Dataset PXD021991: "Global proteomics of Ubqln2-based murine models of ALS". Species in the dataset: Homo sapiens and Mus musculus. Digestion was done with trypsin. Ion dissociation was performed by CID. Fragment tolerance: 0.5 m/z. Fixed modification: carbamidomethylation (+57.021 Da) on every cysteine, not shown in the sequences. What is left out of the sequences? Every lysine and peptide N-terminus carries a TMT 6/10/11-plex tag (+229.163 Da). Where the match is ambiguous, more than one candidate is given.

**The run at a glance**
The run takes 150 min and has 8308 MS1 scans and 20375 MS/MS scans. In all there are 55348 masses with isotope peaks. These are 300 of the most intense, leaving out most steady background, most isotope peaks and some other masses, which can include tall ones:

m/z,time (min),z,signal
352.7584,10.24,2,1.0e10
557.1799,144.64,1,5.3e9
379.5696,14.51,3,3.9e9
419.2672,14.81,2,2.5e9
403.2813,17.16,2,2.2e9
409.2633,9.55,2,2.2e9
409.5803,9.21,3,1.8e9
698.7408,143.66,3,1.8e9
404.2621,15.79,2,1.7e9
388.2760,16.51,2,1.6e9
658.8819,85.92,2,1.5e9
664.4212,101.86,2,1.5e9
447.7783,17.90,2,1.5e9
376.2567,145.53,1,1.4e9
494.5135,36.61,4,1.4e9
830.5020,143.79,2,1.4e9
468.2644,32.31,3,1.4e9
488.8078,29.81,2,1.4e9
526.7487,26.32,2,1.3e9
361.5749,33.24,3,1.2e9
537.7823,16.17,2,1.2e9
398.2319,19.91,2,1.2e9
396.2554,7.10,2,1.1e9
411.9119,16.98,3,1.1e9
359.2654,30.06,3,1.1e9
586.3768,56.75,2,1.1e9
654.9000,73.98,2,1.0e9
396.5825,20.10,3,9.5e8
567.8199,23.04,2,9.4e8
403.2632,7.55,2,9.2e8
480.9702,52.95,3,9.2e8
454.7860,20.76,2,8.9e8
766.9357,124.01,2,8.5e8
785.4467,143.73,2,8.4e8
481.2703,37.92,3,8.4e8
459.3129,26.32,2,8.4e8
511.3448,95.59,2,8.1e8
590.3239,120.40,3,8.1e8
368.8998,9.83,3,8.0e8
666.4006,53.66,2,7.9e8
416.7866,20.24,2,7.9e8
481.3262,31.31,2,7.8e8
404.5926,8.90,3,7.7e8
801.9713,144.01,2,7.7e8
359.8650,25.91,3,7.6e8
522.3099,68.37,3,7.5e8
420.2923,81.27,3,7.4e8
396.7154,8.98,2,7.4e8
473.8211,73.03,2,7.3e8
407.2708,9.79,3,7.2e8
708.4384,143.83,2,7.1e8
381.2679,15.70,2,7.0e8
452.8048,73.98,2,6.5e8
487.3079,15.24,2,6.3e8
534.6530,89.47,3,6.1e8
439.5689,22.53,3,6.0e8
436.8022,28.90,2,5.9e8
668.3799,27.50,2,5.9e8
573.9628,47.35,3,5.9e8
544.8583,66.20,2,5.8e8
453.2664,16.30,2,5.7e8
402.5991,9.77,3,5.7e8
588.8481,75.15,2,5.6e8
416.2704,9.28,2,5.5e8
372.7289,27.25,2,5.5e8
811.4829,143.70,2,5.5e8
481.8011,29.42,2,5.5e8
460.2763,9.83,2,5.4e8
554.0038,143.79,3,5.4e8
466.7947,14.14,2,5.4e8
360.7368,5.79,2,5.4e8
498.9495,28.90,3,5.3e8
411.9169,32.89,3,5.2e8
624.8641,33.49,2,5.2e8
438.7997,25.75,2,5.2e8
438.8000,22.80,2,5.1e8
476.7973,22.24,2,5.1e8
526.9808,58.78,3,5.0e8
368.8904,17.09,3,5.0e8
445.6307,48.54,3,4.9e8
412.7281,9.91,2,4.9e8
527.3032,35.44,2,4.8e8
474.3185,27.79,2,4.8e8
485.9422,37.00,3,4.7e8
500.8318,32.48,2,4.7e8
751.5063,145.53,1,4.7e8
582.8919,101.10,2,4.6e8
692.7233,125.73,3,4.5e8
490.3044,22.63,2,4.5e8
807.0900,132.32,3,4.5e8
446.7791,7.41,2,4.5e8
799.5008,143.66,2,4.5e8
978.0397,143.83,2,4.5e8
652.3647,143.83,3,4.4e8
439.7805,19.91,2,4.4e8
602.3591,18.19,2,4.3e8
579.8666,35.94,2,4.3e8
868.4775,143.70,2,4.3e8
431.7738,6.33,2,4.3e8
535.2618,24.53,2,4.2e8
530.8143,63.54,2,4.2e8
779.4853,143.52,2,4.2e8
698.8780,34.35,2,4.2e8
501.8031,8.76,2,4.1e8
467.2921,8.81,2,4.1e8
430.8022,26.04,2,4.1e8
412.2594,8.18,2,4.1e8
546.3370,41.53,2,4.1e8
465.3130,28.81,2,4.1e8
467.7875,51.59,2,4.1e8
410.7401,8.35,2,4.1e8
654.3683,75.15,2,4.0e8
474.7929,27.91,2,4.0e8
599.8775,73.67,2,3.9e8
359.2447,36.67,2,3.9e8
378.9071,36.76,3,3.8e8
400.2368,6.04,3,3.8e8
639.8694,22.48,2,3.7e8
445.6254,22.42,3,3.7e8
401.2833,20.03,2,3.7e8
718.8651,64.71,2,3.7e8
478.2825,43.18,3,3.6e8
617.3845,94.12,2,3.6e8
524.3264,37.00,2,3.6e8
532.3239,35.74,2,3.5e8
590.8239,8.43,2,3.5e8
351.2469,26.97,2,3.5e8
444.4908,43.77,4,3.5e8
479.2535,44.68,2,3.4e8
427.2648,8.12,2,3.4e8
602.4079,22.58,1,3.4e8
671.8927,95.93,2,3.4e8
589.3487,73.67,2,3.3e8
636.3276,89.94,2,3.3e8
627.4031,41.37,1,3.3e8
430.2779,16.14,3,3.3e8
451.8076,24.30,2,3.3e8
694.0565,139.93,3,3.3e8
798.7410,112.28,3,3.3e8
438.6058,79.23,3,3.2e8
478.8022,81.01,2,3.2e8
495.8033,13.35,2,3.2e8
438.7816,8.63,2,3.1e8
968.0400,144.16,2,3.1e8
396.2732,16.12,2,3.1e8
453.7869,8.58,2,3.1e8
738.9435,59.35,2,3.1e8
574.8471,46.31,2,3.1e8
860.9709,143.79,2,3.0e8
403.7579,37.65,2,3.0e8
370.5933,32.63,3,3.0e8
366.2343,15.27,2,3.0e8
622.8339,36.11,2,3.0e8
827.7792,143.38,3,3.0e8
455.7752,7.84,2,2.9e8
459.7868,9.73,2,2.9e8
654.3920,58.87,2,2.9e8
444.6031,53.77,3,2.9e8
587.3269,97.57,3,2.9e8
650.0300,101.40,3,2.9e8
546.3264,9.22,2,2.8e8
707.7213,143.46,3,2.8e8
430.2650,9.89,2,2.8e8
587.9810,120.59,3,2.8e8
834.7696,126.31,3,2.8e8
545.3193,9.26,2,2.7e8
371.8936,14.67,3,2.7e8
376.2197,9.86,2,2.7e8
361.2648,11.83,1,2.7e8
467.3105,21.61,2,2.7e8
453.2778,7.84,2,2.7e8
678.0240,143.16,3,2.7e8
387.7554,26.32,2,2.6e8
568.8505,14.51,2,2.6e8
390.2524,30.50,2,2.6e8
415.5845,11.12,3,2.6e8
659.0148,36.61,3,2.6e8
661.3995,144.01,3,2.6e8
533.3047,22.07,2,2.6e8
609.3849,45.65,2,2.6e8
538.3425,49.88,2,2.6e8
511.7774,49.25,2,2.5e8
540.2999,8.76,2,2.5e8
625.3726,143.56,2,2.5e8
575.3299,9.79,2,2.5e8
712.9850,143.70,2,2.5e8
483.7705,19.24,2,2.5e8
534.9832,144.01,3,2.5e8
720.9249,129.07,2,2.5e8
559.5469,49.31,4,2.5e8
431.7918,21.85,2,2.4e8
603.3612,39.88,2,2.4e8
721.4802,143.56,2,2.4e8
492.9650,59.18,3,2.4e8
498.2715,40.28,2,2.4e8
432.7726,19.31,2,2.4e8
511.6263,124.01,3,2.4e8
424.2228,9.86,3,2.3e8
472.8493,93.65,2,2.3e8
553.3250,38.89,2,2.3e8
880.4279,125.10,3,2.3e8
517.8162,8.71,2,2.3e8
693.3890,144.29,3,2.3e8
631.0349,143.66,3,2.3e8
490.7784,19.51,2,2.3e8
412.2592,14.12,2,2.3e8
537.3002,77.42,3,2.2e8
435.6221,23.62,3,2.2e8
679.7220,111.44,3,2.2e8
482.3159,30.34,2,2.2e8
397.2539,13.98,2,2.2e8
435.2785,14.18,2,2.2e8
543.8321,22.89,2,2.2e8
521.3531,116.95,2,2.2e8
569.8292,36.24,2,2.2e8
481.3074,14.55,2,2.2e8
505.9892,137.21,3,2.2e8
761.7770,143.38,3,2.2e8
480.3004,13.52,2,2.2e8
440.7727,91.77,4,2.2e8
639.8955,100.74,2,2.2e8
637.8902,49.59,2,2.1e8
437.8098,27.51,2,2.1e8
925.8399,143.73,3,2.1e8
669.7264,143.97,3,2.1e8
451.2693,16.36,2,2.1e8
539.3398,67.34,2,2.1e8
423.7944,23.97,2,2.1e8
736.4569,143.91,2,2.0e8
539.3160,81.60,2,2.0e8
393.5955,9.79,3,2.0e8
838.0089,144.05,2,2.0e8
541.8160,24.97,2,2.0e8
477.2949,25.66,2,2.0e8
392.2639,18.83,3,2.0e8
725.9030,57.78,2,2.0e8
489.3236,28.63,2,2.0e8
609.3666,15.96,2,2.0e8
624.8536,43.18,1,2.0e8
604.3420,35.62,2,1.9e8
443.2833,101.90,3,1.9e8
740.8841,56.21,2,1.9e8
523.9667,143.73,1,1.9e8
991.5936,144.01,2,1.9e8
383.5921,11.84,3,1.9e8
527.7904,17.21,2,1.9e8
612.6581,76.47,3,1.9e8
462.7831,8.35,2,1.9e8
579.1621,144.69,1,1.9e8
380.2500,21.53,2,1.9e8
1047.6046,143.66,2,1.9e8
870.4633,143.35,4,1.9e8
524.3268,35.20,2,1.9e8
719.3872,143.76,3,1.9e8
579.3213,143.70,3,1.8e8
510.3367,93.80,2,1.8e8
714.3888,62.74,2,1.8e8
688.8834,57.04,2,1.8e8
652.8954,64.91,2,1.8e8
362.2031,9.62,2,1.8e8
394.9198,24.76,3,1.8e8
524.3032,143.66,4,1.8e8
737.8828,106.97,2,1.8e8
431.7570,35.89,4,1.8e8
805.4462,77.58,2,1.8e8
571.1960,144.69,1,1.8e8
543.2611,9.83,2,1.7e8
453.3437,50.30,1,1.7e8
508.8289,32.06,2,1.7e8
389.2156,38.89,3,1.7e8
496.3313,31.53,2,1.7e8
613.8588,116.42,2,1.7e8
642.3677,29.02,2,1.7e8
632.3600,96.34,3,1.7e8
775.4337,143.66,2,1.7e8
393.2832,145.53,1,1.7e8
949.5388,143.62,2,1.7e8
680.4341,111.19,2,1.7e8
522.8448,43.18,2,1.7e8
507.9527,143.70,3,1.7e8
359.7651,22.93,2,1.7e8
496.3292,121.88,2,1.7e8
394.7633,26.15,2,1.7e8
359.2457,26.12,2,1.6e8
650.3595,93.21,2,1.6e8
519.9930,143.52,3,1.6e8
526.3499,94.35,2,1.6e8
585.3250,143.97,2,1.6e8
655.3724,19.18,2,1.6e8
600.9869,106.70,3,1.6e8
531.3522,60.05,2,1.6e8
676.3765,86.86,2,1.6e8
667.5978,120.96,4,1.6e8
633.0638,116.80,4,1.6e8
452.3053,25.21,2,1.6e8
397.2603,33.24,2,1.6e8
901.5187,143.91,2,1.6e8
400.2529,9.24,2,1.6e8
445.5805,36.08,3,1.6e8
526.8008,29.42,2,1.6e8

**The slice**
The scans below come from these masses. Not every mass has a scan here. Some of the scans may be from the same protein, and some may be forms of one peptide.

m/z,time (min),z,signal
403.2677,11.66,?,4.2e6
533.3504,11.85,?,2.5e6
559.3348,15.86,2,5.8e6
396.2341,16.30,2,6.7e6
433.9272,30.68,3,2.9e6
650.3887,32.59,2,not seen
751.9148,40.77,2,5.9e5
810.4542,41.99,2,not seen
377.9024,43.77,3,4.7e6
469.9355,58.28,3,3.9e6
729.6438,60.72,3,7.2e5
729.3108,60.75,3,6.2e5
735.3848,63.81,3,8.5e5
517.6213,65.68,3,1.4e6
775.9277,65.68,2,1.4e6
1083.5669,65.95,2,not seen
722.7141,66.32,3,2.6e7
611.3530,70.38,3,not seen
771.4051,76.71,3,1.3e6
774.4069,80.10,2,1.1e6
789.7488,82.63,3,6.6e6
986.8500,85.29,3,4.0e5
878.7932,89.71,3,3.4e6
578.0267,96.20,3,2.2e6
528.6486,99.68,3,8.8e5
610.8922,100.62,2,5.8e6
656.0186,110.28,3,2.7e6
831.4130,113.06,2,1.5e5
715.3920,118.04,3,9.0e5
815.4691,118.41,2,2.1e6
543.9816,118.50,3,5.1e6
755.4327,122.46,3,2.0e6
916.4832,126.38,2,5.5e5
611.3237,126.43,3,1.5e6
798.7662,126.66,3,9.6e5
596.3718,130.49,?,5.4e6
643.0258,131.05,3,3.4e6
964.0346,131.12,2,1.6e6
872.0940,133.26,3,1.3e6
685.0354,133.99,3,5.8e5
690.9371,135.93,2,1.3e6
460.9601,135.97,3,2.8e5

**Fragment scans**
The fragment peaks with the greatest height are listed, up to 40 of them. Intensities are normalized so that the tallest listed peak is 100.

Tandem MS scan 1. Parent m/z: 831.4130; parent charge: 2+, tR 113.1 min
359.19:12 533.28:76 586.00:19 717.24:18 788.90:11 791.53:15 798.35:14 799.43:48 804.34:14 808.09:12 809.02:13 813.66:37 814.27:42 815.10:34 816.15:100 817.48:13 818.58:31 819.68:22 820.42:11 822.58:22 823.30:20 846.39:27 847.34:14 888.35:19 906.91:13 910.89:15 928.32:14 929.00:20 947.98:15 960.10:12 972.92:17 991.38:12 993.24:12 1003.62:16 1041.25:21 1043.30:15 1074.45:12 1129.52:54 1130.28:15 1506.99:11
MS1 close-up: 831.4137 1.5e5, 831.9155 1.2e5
Peaks accounted for:
- 816.15: y7+
- 533.28: y4+
- 1129.52: b8+
- 846.39: b5+
- 822.58: p-H2O++
- 717.24: b4+
- 798.35: y7-H2O+
- 847.34: b5+ 13C
- 928.32: y8-NH3+
- 359.19: b1+
Peptide call: ELNMEPADLMNR
Estimated probability: 90%
Alternatives: n/a
Protein: cGMP-specific 3',5'-cyclic phosphodiesterase (Pde5a, Q8CG03)

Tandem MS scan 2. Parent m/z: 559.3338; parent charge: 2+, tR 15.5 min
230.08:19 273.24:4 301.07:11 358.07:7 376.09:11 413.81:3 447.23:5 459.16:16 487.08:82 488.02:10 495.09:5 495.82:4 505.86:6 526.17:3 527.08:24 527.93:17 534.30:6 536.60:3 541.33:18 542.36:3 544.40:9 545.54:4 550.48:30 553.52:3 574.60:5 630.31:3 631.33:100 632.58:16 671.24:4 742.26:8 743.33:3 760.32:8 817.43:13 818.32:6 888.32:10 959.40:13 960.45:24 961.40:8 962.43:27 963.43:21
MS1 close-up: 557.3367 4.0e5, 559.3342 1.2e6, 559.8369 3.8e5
Peaks accounted for:
- 631.33: y4+
- 487.08: b3+
- 550.48: p-H2O++
- 459.16: a3+
- 817.43: y6+
- 301.07: b1+
- 376.09: y1+
- 488.02: b3+ 13C
- 760.32: y5+
- 742.26: b6+
- 358.07: b2+
- 534.30: y3+
- 818.32: y6+ 13C
- 447.23: y2+
- 671.24: b5+
- 273.24: a1+
Peptide call: AGEPSAK
Estimated probability: 99%
Alternatives: n/a
Protein: Protein arginine methyltransferase NDUFAF7, mitochondrial (Ndufaf7, Q9CWG8)

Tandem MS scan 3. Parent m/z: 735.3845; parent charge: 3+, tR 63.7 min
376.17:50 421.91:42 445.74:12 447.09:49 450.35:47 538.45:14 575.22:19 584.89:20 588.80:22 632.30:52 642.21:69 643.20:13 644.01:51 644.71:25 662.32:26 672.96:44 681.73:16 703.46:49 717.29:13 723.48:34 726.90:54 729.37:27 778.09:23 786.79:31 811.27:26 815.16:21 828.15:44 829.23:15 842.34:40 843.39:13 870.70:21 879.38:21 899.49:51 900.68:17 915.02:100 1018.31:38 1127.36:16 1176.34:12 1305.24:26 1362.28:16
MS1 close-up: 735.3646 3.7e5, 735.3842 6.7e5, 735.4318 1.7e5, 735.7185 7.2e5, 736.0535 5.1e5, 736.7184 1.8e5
Peaks accounted for:
- 915.02: b17++
- 632.30: y4+
- 899.49: y7+
- 376.17: y1+
- 447.09: y2+
- 450.35: y7++
- 672.96: b12-H2O++
- 421.91: y6++
- 842.34: y6+
- 1018.31: b8+
- 786.79: b14++
- 729.37: p-H2O+++
- 1305.24: b11+
- 588.80: b10++
- 879.38: b16++
- 815.16: b15++
- 584.89: y10-H2O++
- 575.22: y3+
- 900.68: y7+ 13C
- 681.73: b12++
- 1362.28: b12+
- 538.45: b9++
- 843.39: y6+ 13C
- 445.74: b7++
- 1176.34: b10+
Peptide call: AASACEAQGTEGPLGQAK
Estimated probability: 90%
Alternatives: n/a
Protein: Unconventional myosin-IXa (Myo9a, Q8C170)

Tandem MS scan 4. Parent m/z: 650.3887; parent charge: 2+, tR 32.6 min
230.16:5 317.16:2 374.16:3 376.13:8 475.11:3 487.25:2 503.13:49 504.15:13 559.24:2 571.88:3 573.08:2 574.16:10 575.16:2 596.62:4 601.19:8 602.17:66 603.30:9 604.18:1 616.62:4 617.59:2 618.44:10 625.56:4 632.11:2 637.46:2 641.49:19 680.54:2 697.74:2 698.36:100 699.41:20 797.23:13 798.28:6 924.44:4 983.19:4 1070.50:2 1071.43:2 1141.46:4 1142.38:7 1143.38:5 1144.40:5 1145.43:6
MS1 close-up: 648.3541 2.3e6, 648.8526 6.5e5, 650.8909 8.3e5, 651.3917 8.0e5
Peaks accounted for:
- 698.36: y4+
- 602.17: b4+
- 503.13: b3+
- 699.41: y4+ 13C
- 641.49: p-H2O++
- 797.23: y5+
- 574.16: a4+
- 603.30: b4+ 13C
- 601.19: y3+
- 376.13: y1+
- 798.28: y5+ 13C
- 924.44: b7+
- 475.11: a3+
- 374.16: b2+
- 487.25: y2-NH3+
- 317.16: b1+
Peptide call: SGEVPPQK
Estimated probability: 99%
Alternatives: n/a
Protein: Protein lin-7 homolog C (Lin7c, O88952)

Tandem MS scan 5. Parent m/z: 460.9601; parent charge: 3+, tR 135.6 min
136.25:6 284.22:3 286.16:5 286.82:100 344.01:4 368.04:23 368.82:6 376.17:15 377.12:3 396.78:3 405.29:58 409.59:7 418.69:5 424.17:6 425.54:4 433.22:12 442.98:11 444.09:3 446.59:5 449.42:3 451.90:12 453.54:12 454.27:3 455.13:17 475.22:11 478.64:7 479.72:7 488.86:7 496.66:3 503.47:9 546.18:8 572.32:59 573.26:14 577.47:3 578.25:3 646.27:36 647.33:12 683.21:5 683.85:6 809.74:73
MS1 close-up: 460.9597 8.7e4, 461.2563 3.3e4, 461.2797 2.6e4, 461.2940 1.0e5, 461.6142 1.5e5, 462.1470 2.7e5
Peaks accounted for:
- 286.82: y3++
- 572.32: y3+
- 405.29: b5++
- 646.27: b4+
- 368.04: y4++
- 455.13: p-H2O+++
- 376.17: y1+
- 573.26: y3+ 13C
- 453.54: b6++
- 647.33: b4+ 13C
- 475.22: y2+
- 503.47: b7++
- 377.12: y1+ 13C
Peptide call: GFVLYPVK
Estimated probability: 98%
Alternatives: n/a
Protein: DNA-directed RNA polymerase II subunit RPB7 (Polr2g, P62488)

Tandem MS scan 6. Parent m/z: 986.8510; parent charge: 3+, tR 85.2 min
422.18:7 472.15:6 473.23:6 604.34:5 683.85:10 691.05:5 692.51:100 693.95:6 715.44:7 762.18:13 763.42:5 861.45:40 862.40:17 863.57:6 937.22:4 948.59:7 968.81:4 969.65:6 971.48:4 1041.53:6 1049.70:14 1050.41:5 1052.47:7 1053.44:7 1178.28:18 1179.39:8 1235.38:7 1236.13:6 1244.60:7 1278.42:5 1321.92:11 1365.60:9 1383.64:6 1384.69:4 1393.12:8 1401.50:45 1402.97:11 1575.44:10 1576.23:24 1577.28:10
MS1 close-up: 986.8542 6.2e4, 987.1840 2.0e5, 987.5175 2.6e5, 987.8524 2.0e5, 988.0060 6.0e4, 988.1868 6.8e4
Peaks accounted for:
- 692.51: y12++
- 861.45: b7+
- 1178.28: y22++
- 862.40: b7+ 13C
- 1049.70: y19++ or b19-H2O++
- 762.18: b6+
- 1321.92: y25++
- 1365.60: y12-H2O+
- 1393.12: b25++
- 715.44: y6+
- 1052.47: y9-NH3+
- 422.18: y7++
- 948.59: y17-H2O++
- 1383.64: y12+
- 472.15: y4+
- 604.34: b4+
- 1384.69: y12+ 13C
Peptide call: SSSISAVPSSQSLDSVQPEQSRPVTR
Estimated probability: 90%
Alternatives: n/a
Protein: Microtubule-associated tumor suppressor candidate 2 homolog (Mtus2, Q3UHD3)

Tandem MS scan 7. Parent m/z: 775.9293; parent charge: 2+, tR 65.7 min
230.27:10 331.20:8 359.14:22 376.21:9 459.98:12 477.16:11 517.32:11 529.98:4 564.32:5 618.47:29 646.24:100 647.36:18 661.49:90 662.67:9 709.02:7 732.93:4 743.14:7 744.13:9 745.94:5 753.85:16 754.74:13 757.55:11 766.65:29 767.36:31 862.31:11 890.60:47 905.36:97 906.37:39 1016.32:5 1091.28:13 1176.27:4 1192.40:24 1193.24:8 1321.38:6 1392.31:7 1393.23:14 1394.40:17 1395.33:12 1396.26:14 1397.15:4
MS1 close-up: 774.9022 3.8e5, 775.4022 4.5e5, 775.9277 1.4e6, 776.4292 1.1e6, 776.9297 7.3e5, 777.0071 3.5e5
Peaks accounted for:
- 646.24: b4+
- 905.36: y6+
- 661.49: y4+
- 890.60: b6+
- 906.37: y6+ 13C
- 766.65: p-H2O++
- 1192.40: y9+
- 359.14: b1+
- 647.36: b4+ 13C
- 1091.28: y8+
- 459.98: b2+
- 517.32: b3+
- 477.16: y2+
- 862.31: a6+
- 662.67: y4+ 13C
- 376.21: y1+
- 1193.24: y9+ 13C
- 331.20: a1+
- 743.14: b5+
- 1016.32: y7-H2O+
- 564.32: y3+
Peptide call: ETGEPFPSTK
Estimated probability: 99%
Alternatives: n/a
Protein: Serine/threonine-protein kinase LMTK1 (Aatk, Q80YE4)

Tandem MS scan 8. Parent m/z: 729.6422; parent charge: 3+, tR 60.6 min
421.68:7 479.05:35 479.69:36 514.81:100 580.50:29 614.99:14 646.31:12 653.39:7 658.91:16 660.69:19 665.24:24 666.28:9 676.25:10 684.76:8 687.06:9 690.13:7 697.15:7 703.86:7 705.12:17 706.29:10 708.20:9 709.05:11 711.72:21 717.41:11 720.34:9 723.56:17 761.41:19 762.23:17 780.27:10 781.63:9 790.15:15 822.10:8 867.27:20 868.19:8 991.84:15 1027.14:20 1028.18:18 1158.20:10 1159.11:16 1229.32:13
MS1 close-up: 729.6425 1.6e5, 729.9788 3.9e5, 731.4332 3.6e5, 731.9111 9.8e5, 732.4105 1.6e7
Peaks accounted for:
- 514.81: b7++
- 479.69: b6++
- 580.50: b8++
- 665.24: y5+
- 867.27: y7+
- 1027.14: y8+
- 761.41: b11++
- 660.69: b9++
- 705.12: b4+
- 790.15: b12++
- 614.99: y10++
- 1229.32: y10+
- 780.27: y6+
- 1158.20: y9+
- 706.29: b4+ 13C
- 666.28: y5+ 13C
- 868.19: y7+ 13C
- 703.86: b10++
- 421.68: b5++
Peptide call: CTLTHDAMCSDGLCCR as its M+1 isotope
Estimated probability: 99%
Alternatives: n/a
Protein: Disintegrin and metalloproteinase domain-containing protein 11 (Adam11, Q9R1V4)

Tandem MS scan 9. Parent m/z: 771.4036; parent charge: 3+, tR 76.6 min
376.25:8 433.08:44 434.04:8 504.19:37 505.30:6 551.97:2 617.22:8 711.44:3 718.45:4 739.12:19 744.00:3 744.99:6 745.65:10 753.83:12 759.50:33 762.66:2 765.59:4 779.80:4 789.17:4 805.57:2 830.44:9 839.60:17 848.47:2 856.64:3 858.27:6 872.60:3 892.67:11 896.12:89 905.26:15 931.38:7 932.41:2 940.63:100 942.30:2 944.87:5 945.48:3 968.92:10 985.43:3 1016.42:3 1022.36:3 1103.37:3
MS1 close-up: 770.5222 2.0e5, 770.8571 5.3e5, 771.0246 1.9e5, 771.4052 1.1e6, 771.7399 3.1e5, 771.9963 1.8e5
Peaks accounted for:
- 940.63: b17++
- 896.12: b16-H2O++
- 433.08: y2+
- 504.19: y3+
- 839.60: b15-H2O++
- 905.26: b16++
- 892.67: y7+
- 968.92: b18++
- 830.44: a6+
- 434.04: y2+ 13C
- 617.22: y4+
- 376.25: y1+
- 931.38: b17-H2O++
- 505.30: y3+ 13C
- 858.27: b6+
- 718.45: y5+
- 1016.42: b8+
- 945.48: b7+
- 1103.37: b9+
- 848.47: b15++
Peptide call: SQDNALSASSETSSTLAGK
Estimated probability: 99%
Alternatives: n/a
Protein: Unconventional myosin-IXa (Myo9a, Q8C170)

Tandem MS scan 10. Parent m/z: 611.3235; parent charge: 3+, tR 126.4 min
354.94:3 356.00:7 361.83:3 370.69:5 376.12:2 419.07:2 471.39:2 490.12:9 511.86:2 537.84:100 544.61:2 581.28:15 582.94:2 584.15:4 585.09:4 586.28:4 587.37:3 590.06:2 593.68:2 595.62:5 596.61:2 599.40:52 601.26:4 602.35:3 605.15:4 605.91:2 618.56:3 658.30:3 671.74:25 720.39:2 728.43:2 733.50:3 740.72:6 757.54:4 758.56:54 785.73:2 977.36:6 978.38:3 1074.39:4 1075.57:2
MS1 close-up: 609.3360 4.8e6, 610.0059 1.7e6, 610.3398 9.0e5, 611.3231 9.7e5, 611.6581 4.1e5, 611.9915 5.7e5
Peaks accounted for:
- 537.84: y9++
- 758.56: b5+
- 671.74: b10++
- 581.28: y10++
- 490.12: y4+
- 977.36: y8+
- 1074.39: y9+
- 601.26: y5-NH3+
- 733.50: y6+
- 978.38: y8+ 13C
- 471.39: b2+
- 1075.57: y9+ 13C
Peptide call: LQISSPPFDQPMSR
Estimated probability: 99%
Alternatives: n/a
Protein: Cyclin-dependent kinase 17 (Cdk17, Q8K0D0)

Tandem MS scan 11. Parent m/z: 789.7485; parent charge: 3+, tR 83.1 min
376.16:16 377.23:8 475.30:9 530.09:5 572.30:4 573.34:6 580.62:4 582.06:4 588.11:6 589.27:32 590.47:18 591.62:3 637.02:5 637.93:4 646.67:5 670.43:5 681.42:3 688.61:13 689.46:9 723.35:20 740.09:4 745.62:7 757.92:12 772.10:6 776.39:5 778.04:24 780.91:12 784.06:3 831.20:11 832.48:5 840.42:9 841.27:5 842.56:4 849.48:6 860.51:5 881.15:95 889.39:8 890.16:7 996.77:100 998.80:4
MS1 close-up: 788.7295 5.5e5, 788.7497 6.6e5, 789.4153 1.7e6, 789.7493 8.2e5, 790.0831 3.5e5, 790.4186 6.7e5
Peaks accounted for: no assignments
Peptide call: unidentified

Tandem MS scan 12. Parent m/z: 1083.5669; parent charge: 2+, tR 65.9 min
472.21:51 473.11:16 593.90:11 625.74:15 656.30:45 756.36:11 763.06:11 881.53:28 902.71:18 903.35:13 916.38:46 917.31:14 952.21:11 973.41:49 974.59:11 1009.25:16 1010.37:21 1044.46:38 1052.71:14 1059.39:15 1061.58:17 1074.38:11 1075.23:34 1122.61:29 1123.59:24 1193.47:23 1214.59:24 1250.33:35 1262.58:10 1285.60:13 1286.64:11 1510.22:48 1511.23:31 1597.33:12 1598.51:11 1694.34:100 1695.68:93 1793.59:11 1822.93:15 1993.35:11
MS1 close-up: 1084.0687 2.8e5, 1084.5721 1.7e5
Peaks accounted for:
- 472.21: b2+
- 973.41: y11+
- 916.38: y10+
- 656.30: b4+
- 1044.46: y12+
- 1250.33: b11+
- 1122.61: b9+
- 881.53: b6+
- 1214.59: y14+
- 1123.59: b9+ 13C
- 1193.47: b10+
- 1009.25: b8+
- 473.11: b2+ 13C
- 1822.93: y20+
- 917.31: y10+ 13C
- 1285.60: y15+
- 974.59: y11+ 13C
- 1286.64: y15+ 13C
- 952.21: b7+
- 756.36: y17++
- 1074.38: p-H2O++
Peptide call: NQPSPQAGLAGPGPAGYGAAR
Estimated probability: 99%
Alternatives: n/a
Protein: Synaptojanin-1 (Synj1, Q8CHC4)

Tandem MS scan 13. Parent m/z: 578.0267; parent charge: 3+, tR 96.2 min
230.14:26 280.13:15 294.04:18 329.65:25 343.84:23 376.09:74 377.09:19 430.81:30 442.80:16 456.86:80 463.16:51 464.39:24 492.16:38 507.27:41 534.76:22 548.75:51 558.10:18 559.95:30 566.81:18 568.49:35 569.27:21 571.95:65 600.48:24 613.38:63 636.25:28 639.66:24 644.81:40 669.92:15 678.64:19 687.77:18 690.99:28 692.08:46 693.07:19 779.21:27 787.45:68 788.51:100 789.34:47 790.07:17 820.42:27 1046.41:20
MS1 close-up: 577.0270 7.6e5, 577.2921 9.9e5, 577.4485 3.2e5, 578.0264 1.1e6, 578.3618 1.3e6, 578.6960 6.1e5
Peaks accounted for:
- 456.86: b4++
- 376.09: y1+
- 571.95: p-H2O+++
- 613.38: b7++
- 548.75: b6++
- 507.27: y2+
- 492.16: b5++
- 636.25: y3+
- 820.42: y5+
- 343.84: b2++
- 1046.41: y7+
- 377.09: y1+ 13C
- 678.64: b8++
- 294.04: b1++
- 669.92: b8-H2O++
Peptide call: KVPEALEMK
Estimated probability: 99%
Alternatives: n/a
Protein: Gamma-aminobutyric acid receptor subunit alpha-3 (Gabra3, P26049)

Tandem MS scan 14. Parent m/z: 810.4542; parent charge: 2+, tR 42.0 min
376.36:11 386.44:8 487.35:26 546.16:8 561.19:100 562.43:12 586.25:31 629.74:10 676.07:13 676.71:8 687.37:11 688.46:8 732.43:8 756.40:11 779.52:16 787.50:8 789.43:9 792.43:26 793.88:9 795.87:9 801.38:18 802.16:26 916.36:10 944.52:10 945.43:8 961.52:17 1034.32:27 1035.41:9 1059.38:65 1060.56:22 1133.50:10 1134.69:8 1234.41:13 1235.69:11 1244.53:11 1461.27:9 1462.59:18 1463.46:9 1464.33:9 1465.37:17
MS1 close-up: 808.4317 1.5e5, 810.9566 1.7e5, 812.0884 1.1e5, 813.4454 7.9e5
Peaks accounted for:
- 561.19: y3+
- 1059.38: b8+
- 586.25: b4+
- 1034.32: y7+
- 487.35: b3+
- 802.16: p-NH3++
- 1060.56: b8+ 13C
- 801.38: p-H2O++
- 676.07: y4+
- 1234.41: y9+
- 1244.53: b10+
- 376.36: y1+
- 687.37: b5+
- 944.52: b7+
- 916.36: y6-NH3+ or a7+
- 1133.50: y8+
- 1035.41: y7+ 13C
- 1134.69: y8+ 13C
Peptide call: GVTVTQEDGQK
Estimated probability: 99%
Alternatives: n/a
Protein: Isoform 3 of Nonsense-mediated mRNA decay factor SMG7 (Smg7, Q5RJH6-3)

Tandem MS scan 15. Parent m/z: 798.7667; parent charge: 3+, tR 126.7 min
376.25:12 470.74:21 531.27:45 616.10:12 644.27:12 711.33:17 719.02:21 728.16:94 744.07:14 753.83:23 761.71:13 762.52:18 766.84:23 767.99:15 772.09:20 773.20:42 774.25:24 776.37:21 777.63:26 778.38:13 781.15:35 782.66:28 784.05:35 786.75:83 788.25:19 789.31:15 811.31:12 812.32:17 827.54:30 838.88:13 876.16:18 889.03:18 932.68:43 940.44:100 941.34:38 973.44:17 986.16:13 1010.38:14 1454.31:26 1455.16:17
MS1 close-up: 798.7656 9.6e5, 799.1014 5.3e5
Peaks accounted for:
- 940.44: b7+
- 728.16: y13++
- 531.27: y4+
- 932.68: b16++
- 773.20: y6+
- 941.34: b7+ 13C
- 784.05: y14++
- 827.54: b6+
- 774.25: y6+ 13C
- 470.74: b7++
- 719.02: y13-H2O++
- 876.16: b15++
- 711.33: b12++
- 973.44: y8+
- 761.71: b13++
- 644.27: y5+
- 811.31: b14++
- 616.10: b4+
Peptide call: ITGDPNIPAGQQTVEIDLQR
Estimated probability: 90%
Alternatives: n/a
Protein: F-box only protein 31 (Fbxo31, Q3TQF0)

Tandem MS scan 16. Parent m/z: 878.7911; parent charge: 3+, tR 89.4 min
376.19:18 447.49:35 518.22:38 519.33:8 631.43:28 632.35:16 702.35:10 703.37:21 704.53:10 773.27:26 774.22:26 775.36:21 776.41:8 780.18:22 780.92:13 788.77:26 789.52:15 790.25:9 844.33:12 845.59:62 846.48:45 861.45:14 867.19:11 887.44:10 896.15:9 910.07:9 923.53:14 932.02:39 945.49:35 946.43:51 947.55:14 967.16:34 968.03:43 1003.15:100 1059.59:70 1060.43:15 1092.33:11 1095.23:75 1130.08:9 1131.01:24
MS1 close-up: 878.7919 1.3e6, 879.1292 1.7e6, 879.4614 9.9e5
Peaks accounted for:
- 845.59: b15++
- 518.22: y3+
- 945.49: y8+
- 447.49: y2+
- 967.16: b18++
- 631.43: y4+
- 788.77: b14++
- 773.27: y6+
- 376.19: y1+
- 844.33: y7+
- 702.35: y5+
- 896.15: b16++
- 1130.08: b22++
- 519.33: y3+ 13C
Peptide call: DSGVASTEDSSSSHITAAAIAAK
Estimated probability: 45%
Alternatives: DSGVASTEDSSSSHITAAALAAK [45%]
Mass alone cannot separate the I and L versions.
Protein: Gephyrin (Gphn, Q8BUV3)

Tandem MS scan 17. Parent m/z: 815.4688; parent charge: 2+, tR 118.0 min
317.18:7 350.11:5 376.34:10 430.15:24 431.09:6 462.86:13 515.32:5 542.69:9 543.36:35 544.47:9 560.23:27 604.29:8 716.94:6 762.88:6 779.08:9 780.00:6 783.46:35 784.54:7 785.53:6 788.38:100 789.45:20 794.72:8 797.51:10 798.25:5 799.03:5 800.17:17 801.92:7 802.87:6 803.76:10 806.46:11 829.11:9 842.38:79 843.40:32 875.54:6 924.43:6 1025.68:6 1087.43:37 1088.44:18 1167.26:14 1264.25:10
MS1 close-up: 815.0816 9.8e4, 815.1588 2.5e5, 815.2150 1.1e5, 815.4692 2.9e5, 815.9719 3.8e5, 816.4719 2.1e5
Peaks accounted for:
- 788.38: y5+
- 842.38: b6+
- 1087.43: y8+
- 543.36: b3+
- 843.40: b6+ 13C
- 560.23: y3+
- 430.15: b2+
- 789.45: y5+ 13C
- 1088.44: y8+ 13C
- 806.46: p-H2O++
- 376.34: y1+
- 544.47: b3+ 13C
- 317.18: b1+
- 431.09: b2+ 13C
- 515.32: a3+
Peptide call: SLLPSDPMPSK
Estimated probability: 99%
Alternatives: n/a
Protein: Rab-like protein 6 (Rabl6, Q5U3K5)

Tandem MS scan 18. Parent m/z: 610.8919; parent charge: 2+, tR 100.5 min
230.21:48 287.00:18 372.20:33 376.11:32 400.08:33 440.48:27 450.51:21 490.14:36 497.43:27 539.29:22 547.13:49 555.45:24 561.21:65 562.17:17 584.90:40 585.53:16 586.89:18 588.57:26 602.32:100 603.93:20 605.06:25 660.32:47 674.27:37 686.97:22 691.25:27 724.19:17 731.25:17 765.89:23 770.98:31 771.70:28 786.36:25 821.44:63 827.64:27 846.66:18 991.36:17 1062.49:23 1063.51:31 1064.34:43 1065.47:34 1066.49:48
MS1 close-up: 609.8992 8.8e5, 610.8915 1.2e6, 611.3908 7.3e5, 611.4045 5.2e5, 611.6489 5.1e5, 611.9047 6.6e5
Peaks accounted for:
- 561.21: y3+
- 821.44: y5+
- 547.13: b3+
- 660.32: b4+
- 674.27: y4+
- 490.14: y2+
- 372.20: a2+
- 400.08: b2+
- 376.11: y1+
- 287.00: b1+
- 731.25: b5+
- 562.17: y3+ 13C
Peptide call: GIFLANK
Estimated probability: 99%
Alternatives: n/a
Protein: VPS10 domain-containing receptor SorCS3 (Sorcs3, Q8VI51)

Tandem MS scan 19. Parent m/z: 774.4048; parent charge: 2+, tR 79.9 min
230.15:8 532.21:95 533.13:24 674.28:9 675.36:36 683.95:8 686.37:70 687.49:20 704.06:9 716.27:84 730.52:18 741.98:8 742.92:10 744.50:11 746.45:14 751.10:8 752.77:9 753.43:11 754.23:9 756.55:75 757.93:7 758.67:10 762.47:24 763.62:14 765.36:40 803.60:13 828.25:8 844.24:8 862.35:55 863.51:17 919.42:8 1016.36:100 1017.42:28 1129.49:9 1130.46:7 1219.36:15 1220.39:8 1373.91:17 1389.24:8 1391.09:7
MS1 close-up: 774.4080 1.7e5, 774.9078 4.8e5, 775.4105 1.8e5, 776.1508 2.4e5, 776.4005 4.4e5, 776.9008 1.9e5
Peaks accounted for:
- 1016.36: b9+
- 532.21: y4+
- 686.37: b5+
- 862.35: y8+
- 765.36: p-H2O++
- 1017.42: b9+ 13C
- 533.13: y4+ 13C
- 687.49: b5+ 13C
- 863.51: y8+ 13C
- 1219.36: y12+
- 1129.49: b10+
- 704.06: y6+
- 1220.39: y12+ 13C
- 1130.46: b10+ 13C
Peptide call: VGGQDSAGDLMIR
Estimated probability: 95%
Alternatives: n/a
Protein: Contactin-4 (Cntn4, Q69Z26)

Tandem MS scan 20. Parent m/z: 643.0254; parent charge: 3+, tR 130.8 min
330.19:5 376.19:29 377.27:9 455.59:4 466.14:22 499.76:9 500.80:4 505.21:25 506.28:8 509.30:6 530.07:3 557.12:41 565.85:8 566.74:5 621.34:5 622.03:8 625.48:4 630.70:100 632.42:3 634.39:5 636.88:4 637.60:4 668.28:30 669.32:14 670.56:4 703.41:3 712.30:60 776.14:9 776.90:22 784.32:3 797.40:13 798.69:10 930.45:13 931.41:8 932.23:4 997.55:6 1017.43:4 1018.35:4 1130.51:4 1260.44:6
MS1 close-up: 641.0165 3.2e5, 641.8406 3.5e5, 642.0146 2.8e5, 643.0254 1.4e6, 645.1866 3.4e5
Peaks accounted for:
- 630.70: b9++
- 712.30: b10++
- 557.12: b8-H2O++ or b3+
- 668.28: y3+
- 376.19: y1+
- 505.21: y2+
- 466.14: b6++
- 776.90: b11++
- 669.32: y3+ 13C
- 797.40: y4+
- 930.45: b6+
- 377.27: y1+ 13C
- 499.76: y6++
- 506.28: y2+ 13C
- 931.41: b6+ 13C
- 565.85: b8++
- 509.30: b7++
- 997.55: y6+
- 621.34: b9-H2O++
- 1017.43: b7+
- 455.59: y5++
- 1130.51: b8+
Peptide call: ILTCNVSLEYEK
Estimated probability: 99%
Alternatives: n/a
Protein: T-complex protein 1 subunit zeta (Cct6a, P80317) (or a close relative)

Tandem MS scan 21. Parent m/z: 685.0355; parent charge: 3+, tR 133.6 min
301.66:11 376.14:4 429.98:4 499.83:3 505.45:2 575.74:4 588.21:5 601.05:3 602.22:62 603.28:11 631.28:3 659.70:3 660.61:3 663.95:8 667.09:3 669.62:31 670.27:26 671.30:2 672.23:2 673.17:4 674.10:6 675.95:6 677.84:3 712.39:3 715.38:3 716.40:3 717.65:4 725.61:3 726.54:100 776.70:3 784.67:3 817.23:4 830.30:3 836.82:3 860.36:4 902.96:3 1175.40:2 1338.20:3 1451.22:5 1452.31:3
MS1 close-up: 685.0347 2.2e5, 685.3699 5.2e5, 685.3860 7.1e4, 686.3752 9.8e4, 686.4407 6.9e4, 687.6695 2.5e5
Peaks accounted for:
- 726.54: b10++
- 602.22: y3+
- 669.62: b9++
- 301.66: y3++
- 603.28: y3+ 13C
- 588.21: b8++
- 376.14: y1+
- 860.36: y5-H2O+
- 715.38: y4+
- 830.30: b12-H2O++
- 1175.40: b8+
Peptide call: LESEPDFQYIPEK
Estimated probability: 90%
Alternatives: n/a
Protein: Tyrosine-protein phosphatase non-receptor type 4 (Ptpn4, Q9WU22)

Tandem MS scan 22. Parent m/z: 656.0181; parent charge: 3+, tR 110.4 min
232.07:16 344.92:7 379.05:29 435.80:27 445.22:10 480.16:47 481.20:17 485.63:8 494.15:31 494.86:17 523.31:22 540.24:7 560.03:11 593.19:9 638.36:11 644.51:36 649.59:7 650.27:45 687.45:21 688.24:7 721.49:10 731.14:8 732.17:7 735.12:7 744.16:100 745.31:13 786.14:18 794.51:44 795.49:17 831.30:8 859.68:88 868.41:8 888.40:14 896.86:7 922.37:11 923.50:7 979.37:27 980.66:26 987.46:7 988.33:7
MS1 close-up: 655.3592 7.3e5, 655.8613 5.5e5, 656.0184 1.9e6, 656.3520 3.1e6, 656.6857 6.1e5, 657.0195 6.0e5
Peaks accounted for:
- 744.16: b13++
- 480.16: y4+
- 650.27: p-H2O+++
- 794.51: b14++
- 494.15: b8++
- 379.05: y3+
- 979.37: y9+
- 687.45: b12++
- 481.20: y4+ 13C
- 232.07: y2+
- 888.40: b7+
- 922.37: y8+
- 593.19: y5+
- 831.30: b6+
- 868.41: b15++
- 923.50: y8+ 13C
- 896.86: b16++
- 987.46: b8+
- 540.24: y10++
Peptide call: MAQVATGVGSNQITFGR
Estimated probability: 99%
Alternatives: n/a
Protein: Epsin-2 (Epn2, Q8CHU3)

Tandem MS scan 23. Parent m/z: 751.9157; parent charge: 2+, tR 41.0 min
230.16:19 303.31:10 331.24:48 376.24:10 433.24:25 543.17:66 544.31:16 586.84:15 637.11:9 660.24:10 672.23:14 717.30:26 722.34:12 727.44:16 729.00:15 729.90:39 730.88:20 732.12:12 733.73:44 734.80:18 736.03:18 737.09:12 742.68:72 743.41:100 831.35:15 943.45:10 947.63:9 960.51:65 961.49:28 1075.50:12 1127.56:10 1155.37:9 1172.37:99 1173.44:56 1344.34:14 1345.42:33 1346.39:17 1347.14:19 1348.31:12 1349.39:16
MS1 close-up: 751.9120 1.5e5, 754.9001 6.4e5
Peaks accounted for:
- 1172.37: y9+
- 742.68: p-H2O++
- 543.17: b3+
- 960.51: y7+
- 1173.44: y9+ 13C
- 331.24: b1+
- 961.49: y7+ 13C
- 717.30: y5+
- 433.24: y2+
- 544.31: b3+ 13C
- 831.35: y6+
- 586.84: y9++
- 672.23: b4+
- 1075.50: y8+
- 376.24: y1+
- 1127.56: b9+
- 943.45: y7-NH3+
- 303.31: a1+
- 660.24: y4+
Peptide call: TPDENGNLGK
Estimated probability: 99%
Alternatives: n/a
Protein: Zinc finger MYM-type protein 3 (Zmym3, Q9JLM4)

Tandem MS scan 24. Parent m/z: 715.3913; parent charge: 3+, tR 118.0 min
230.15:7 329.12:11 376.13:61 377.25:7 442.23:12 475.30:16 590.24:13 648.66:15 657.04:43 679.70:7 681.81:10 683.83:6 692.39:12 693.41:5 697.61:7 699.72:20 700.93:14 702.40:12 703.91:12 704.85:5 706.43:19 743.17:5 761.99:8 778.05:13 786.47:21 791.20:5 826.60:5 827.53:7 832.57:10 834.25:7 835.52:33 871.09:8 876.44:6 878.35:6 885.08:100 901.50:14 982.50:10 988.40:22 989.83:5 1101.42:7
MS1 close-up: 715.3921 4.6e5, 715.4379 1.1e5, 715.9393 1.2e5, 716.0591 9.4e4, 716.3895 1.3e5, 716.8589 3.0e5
Peaks accounted for:
- 885.08: b15++
- 376.13: y1+
- 657.04: b11++
- 835.52: b14++
- 786.47: b6+
- 475.30: y2+
- 778.05: b13++
- 590.24: y3+
- 702.40: y4-NH3+
- 442.23: b7++
- 832.57: y5+
- 982.50: b8+
- 679.70: y10++
- 377.25: y1+ 13C
- 826.60: b14-H2O++
Peptide call: SIANGNPVSNELEDVK
Estimated probability: 90%
Alternatives: n/a
Protein: Isoform 2 of Sodium/potassium/calcium exchanger 4 (Slc24a4, Q8CGQ8-2) (or a close relative)

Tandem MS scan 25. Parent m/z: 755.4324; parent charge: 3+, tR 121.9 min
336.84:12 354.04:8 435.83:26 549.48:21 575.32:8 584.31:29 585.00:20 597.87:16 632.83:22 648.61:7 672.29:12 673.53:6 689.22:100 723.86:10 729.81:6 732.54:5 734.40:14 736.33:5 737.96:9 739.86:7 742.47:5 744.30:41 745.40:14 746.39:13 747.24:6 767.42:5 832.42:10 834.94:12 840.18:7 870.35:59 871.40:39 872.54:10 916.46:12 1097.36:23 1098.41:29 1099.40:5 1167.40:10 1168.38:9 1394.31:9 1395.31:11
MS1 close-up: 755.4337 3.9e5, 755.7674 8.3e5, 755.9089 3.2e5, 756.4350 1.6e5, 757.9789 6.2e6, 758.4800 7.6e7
Peaks accounted for:
- 689.22: b11-H2O++
- 870.35: y6+
- 744.30: b5+
- 871.40: y6+ 13C
- 584.31: y9++
- 435.83: y6++
- 1097.36: b8+
- 549.48: b8++
- 597.87: b9++
- 745.40: b5+ 13C
- 834.94: y13++
- 336.84: y4++
- 672.29: y4+
- 575.32: y3+
- 648.61: y10++
Peptide call: PQAAFPQQPSLPTPAQK
Estimated probability: 90%
Alternatives: n/a
Protein: Synaptojanin-1 (Synj1, Q8CHC4)

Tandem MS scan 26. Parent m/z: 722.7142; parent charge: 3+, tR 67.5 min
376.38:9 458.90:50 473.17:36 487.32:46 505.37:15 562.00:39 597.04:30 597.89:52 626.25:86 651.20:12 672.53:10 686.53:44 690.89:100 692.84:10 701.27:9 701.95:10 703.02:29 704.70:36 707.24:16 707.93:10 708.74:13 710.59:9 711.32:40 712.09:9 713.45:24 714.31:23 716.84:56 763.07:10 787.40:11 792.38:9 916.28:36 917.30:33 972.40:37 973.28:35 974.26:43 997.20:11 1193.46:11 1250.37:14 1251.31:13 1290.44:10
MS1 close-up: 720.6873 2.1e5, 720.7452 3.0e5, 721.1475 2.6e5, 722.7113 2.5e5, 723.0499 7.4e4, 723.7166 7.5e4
Same neutral mass as scan 12, in a different charge state, but 2 min later. Recurring here: that scan's b10+, b11+ and y10+.
Peaks accounted for:
- 626.25: b11++
- 716.84: p-H2O+++
- 458.90: y10++
- 487.32: y11++
- 916.28: y10+
- 597.04: b10++
- 703.02: b13++
- 707.24: y16++
- 505.37: b8++
- 1250.37: b11+
- 1251.31: b11+ 13C
- 1193.46: b10+
- 787.40: b15++
Peptide call: NQPSPQAGLAGPGPAGYGAAR
Estimated probability: 60%
Alternatives: n/a
Protein: Synaptojanin-1 (Synj1, Q8CHC4), if the peptide is right

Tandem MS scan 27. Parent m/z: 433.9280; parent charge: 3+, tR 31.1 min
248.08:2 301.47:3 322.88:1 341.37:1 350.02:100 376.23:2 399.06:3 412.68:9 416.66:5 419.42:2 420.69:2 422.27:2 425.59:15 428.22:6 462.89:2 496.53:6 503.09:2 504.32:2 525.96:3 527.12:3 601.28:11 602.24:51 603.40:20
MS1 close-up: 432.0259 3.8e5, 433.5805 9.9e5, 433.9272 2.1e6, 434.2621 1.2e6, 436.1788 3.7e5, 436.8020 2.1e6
Same neutral mass as scan 4, in a different charge state, but 2 min earlier. Recurring here: scan 4's b3+, b4+, y1+ and y3+.
Peaks accounted for:
- 350.02: b5++ or y4++
- 602.24: b4+
- 603.40: b4+ 13C
- 601.28: y3+
- 503.09: b3+
- 376.23: y1+
Peptide call: SGEVPPQK
Estimated probability: 99%
Alternatives: n/a
Protein: Protein lin-7 homolog C (Lin7c, O88952)

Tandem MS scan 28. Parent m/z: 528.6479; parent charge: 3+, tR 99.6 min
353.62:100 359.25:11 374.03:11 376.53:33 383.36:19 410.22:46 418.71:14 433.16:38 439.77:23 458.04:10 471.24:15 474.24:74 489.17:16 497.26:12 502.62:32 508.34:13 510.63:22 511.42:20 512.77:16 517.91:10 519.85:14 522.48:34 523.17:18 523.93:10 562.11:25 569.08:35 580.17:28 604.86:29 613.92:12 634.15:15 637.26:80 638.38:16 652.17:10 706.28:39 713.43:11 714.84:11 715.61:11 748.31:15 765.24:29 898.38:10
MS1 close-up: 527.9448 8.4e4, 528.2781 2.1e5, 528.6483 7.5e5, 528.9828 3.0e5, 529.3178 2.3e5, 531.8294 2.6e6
Peaks accounted for:
- 353.62: b4++
- 637.26: y4+
- 474.24: b6++
- 410.22: b5++
- 706.28: b4+
- 433.16: y2+
- 569.08: b3+
- 522.48: p-H2O+++
- 502.62: b7++
- 765.24: y5+
- 604.86: b9++
- 580.17: y3+
- 439.77: y6++
- 383.36: y5++
- 638.38: y4+ 13C
- 508.34: y7++
- 359.25: b1+ or y1-NH3+
Peptide call: EPLHLQGFGK
Estimated probability: 99%
Alternatives: n/a
Protein: Microtubule-associated tumor suppressor candidate 2 homolog (Mtus2, Q3UHD3)

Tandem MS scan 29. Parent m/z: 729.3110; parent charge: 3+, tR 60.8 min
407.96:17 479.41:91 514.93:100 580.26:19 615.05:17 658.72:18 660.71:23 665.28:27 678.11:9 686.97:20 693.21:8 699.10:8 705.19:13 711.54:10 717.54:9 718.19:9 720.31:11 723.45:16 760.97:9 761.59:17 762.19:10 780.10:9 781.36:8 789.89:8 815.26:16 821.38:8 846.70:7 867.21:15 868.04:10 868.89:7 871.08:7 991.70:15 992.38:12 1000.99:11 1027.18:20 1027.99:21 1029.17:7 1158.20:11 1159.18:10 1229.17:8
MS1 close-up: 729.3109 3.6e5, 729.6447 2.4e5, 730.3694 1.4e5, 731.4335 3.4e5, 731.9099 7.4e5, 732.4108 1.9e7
Peaks accounted for:
- 514.93: b7++
- 479.41: b6++
- 660.71: b9++
- 1027.18: y8+
- 580.26: b8++
- 761.59: b11++
- 615.05: y10++
- 723.45: p-H2O+++
- 867.21: y7+
- 705.19: b4+
- 1158.20: y9+
- 868.04: y7+ 13C
- 1159.18: y9+ 13C
- 762.19: y6-H2O+
- 780.10: y6+
- 789.89: b12++
- 1229.17: y10+
- 846.70: b13++
Peptide call: CTLTHDAMCSDGLCCR
Estimated probability: 99%
Alternatives: n/a
Protein: Disintegrin and metalloproteinase domain-containing protein 11 (Adam11, Q9R1V4)

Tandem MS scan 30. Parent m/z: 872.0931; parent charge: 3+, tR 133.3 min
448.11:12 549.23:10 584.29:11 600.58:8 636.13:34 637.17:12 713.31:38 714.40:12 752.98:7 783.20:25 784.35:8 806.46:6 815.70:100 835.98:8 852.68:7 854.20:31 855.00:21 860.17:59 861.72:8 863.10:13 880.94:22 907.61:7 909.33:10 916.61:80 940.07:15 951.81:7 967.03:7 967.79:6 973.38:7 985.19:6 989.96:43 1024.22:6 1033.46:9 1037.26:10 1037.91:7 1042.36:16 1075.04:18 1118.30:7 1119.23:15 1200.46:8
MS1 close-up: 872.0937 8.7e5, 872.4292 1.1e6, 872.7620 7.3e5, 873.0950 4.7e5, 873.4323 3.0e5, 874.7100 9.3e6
Peaks accounted for:
- 815.70: b12++
- 916.61: b14++
- 989.96: b15++
- 713.31: b4+
- 636.13: y6+
- 854.20: y8+
- 783.20: y7+
- 880.94: b13++
- 855.00: y8+ 13C
- 1075.04: b17-H2O++
- 1042.36: y10+
- 448.11: y4+
- 714.40: b4+ 13C
- 637.17: y6+ 13C
- 584.29: b3+
- 909.33: b6+
- 549.23: y5+
- 1033.46: b16++
- 1200.46: b8+
- 784.35: y7+ 13C
- 951.81: y17++
- 1118.30: b18-H2O++
- 806.46: b12-H2O++
- 985.19: y9+
Peptide call: QLIEPVQYDEQGMAFSTSEGR
Estimated probability: 99%
Alternatives: n/a
Protein: Small ribosomal subunit protein uS9m (Mrps9, Q9D7N3)

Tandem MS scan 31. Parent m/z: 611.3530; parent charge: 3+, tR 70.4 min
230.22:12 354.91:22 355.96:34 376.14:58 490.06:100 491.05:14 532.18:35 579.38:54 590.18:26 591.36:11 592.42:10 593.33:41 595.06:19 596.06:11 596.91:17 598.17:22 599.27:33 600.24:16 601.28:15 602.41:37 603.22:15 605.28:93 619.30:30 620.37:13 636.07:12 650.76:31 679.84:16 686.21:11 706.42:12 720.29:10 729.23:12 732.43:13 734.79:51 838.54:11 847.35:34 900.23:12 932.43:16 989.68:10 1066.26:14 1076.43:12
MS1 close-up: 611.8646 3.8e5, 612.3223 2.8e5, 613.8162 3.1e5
Peaks accounted for:
- 605.28: p-H2O+++
- 376.14: y1+
- 532.18: y3+
- 650.76: b10++
- 619.30: y4+
- 932.43: b6+
- 679.84: b11++
- 620.37: y4+ 13C
- 1076.43: b8+
- 706.42: b4+
- 900.23: y7+
Peptide call: QGYQLIGSHSGVK
Estimated probability: 99%
Alternatives: n/a
Protein: S-adenosyl-L-methionine-dependent tRNA 4-demethylwyosine synthase TYW1 (Tyw1, Q8BJM7)

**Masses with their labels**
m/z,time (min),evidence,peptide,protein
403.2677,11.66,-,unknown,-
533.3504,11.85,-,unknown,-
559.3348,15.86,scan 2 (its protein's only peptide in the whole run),AGEPSAK,Ndufaf7 (rests on one peptide)
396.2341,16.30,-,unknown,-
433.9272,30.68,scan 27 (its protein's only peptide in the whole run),SGEVPPQK,Lin7c (rests on one peptide)
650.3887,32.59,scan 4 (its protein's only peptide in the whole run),SGEVPPQK,Lin7c (rests on one peptide)
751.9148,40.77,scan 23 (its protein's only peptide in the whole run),TPDENGNLGK,Zmym3 (rests on one peptide)
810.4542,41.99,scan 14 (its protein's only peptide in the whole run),GVTVTQEDGQK,Smg7 (rests on one peptide)
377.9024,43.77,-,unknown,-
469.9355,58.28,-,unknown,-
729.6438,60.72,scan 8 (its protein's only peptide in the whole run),CTLTHDAMCSDGLCCR as its M+1 isotope,Adam11 (rests on one peptide)
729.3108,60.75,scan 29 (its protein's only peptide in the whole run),CTLTHDAMCSDGLCCR,Adam11 (rests on one peptide)
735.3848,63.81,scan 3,AASACEAQGTEGPLGQAK,Myo9a
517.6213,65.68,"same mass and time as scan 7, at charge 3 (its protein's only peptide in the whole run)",ETGEPFPSTK,Aatk (rests on one peptide)
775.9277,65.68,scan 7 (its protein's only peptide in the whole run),ETGEPFPSTK,Aatk (rests on one peptide)
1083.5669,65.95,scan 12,NQPSPQAGLAGPGPAGYGAAR,Synj1
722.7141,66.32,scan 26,NQPSPQAGLAGPGPAGYGAAR (uncertain),"Synj1, if the peptide is right"
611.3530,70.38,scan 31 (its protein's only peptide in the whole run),QGYQLIGSHSGVK,Tyw1 (rests on one peptide)
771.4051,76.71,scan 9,SQDNALSASSETSSTLAGK,Myo9a
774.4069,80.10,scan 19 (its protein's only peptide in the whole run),VGGQDSAGDLMIR,Cntn4 (rests on one peptide)
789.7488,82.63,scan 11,unknown,-
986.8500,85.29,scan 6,SSSISAVPSSQSLDSVQPEQSRPVTR,Mtus2
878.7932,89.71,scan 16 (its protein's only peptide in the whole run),DSGVASTEDSSSSHITAAAIAAK (I or L uncertain),Gphn (rests on one peptide)
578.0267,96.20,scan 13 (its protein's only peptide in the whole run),KVPEALEMK,Gabra3 (rests on one peptide)
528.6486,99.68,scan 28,EPLHLQGFGK,Mtus2
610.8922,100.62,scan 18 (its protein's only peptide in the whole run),GIFLANK,Sorcs3 (rests on one peptide)
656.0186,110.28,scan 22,MAQVATGVGSNQITFGR,Epn2
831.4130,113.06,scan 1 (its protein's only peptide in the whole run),ELNMEPADLMNR,Pde5a (rests on one peptide)
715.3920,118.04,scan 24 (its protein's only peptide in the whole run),SIANGNPVSNELEDVK,Slc24a4 (or a close relative) (rests on one peptide)
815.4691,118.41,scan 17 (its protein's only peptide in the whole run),SLLPSDPMPSK,Rabl6 (rests on one peptide)
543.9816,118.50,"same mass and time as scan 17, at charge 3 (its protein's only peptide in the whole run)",SLLPSDPMPSK,Rabl6 (rests on one peptide)
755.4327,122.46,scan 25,PQAAFPQQPSLPTPAQK,Synj1
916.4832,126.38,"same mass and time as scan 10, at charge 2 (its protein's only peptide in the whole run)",LQISSPPFDQPMSR,Cdk17 (rests on one peptide)
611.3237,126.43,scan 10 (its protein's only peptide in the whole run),LQISSPPFDQPMSR,Cdk17 (rests on one peptide)
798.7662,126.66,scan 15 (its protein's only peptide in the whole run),ITGDPNIPAGQQTVEIDLQR,Fbxo31 (rests on one peptide)
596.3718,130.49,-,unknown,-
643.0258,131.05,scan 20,ILTCNVSLEYEK,Cct6a (or a close relative)
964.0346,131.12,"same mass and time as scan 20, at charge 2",ILTCNVSLEYEK,Cct6a (or a close relative)
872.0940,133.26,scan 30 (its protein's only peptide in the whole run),QLIEPVQYDEQGMAFSTSEGR,Mrps9 (rests on one peptide)
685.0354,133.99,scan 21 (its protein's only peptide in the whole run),LESEPDFQYIPEK,Ptpn4 (rests on one peptide)
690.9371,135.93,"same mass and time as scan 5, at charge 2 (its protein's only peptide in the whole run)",GFVLYPVK,Polr2g (rests on one peptide)
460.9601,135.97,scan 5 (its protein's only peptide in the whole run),GFVLYPVK,Polr2g (rests on one peptide)

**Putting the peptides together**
- Scans 3 and 9: 2 peptides of Unconventional myosin-IXa (Myo9a, Q8C170). These scans cover residues 1368-1386 and 2456-2473 of its 2542 residues.
- Scans 6 and 28: 2 peptides of Microtubule-associated tumor suppressor candidate 2 homolog (Mtus2, Q3UHD3). These scans cover residues 77-86 and 841-866 of its 1353 residues.
- Scans 12 and 25: 2 peptides of Synaptojanin-1 (Synj1, Q8CHC4). These scans cover residues 1172-1192 and 1240-1256 of its 1574 residues. Scan 26 may belong here too.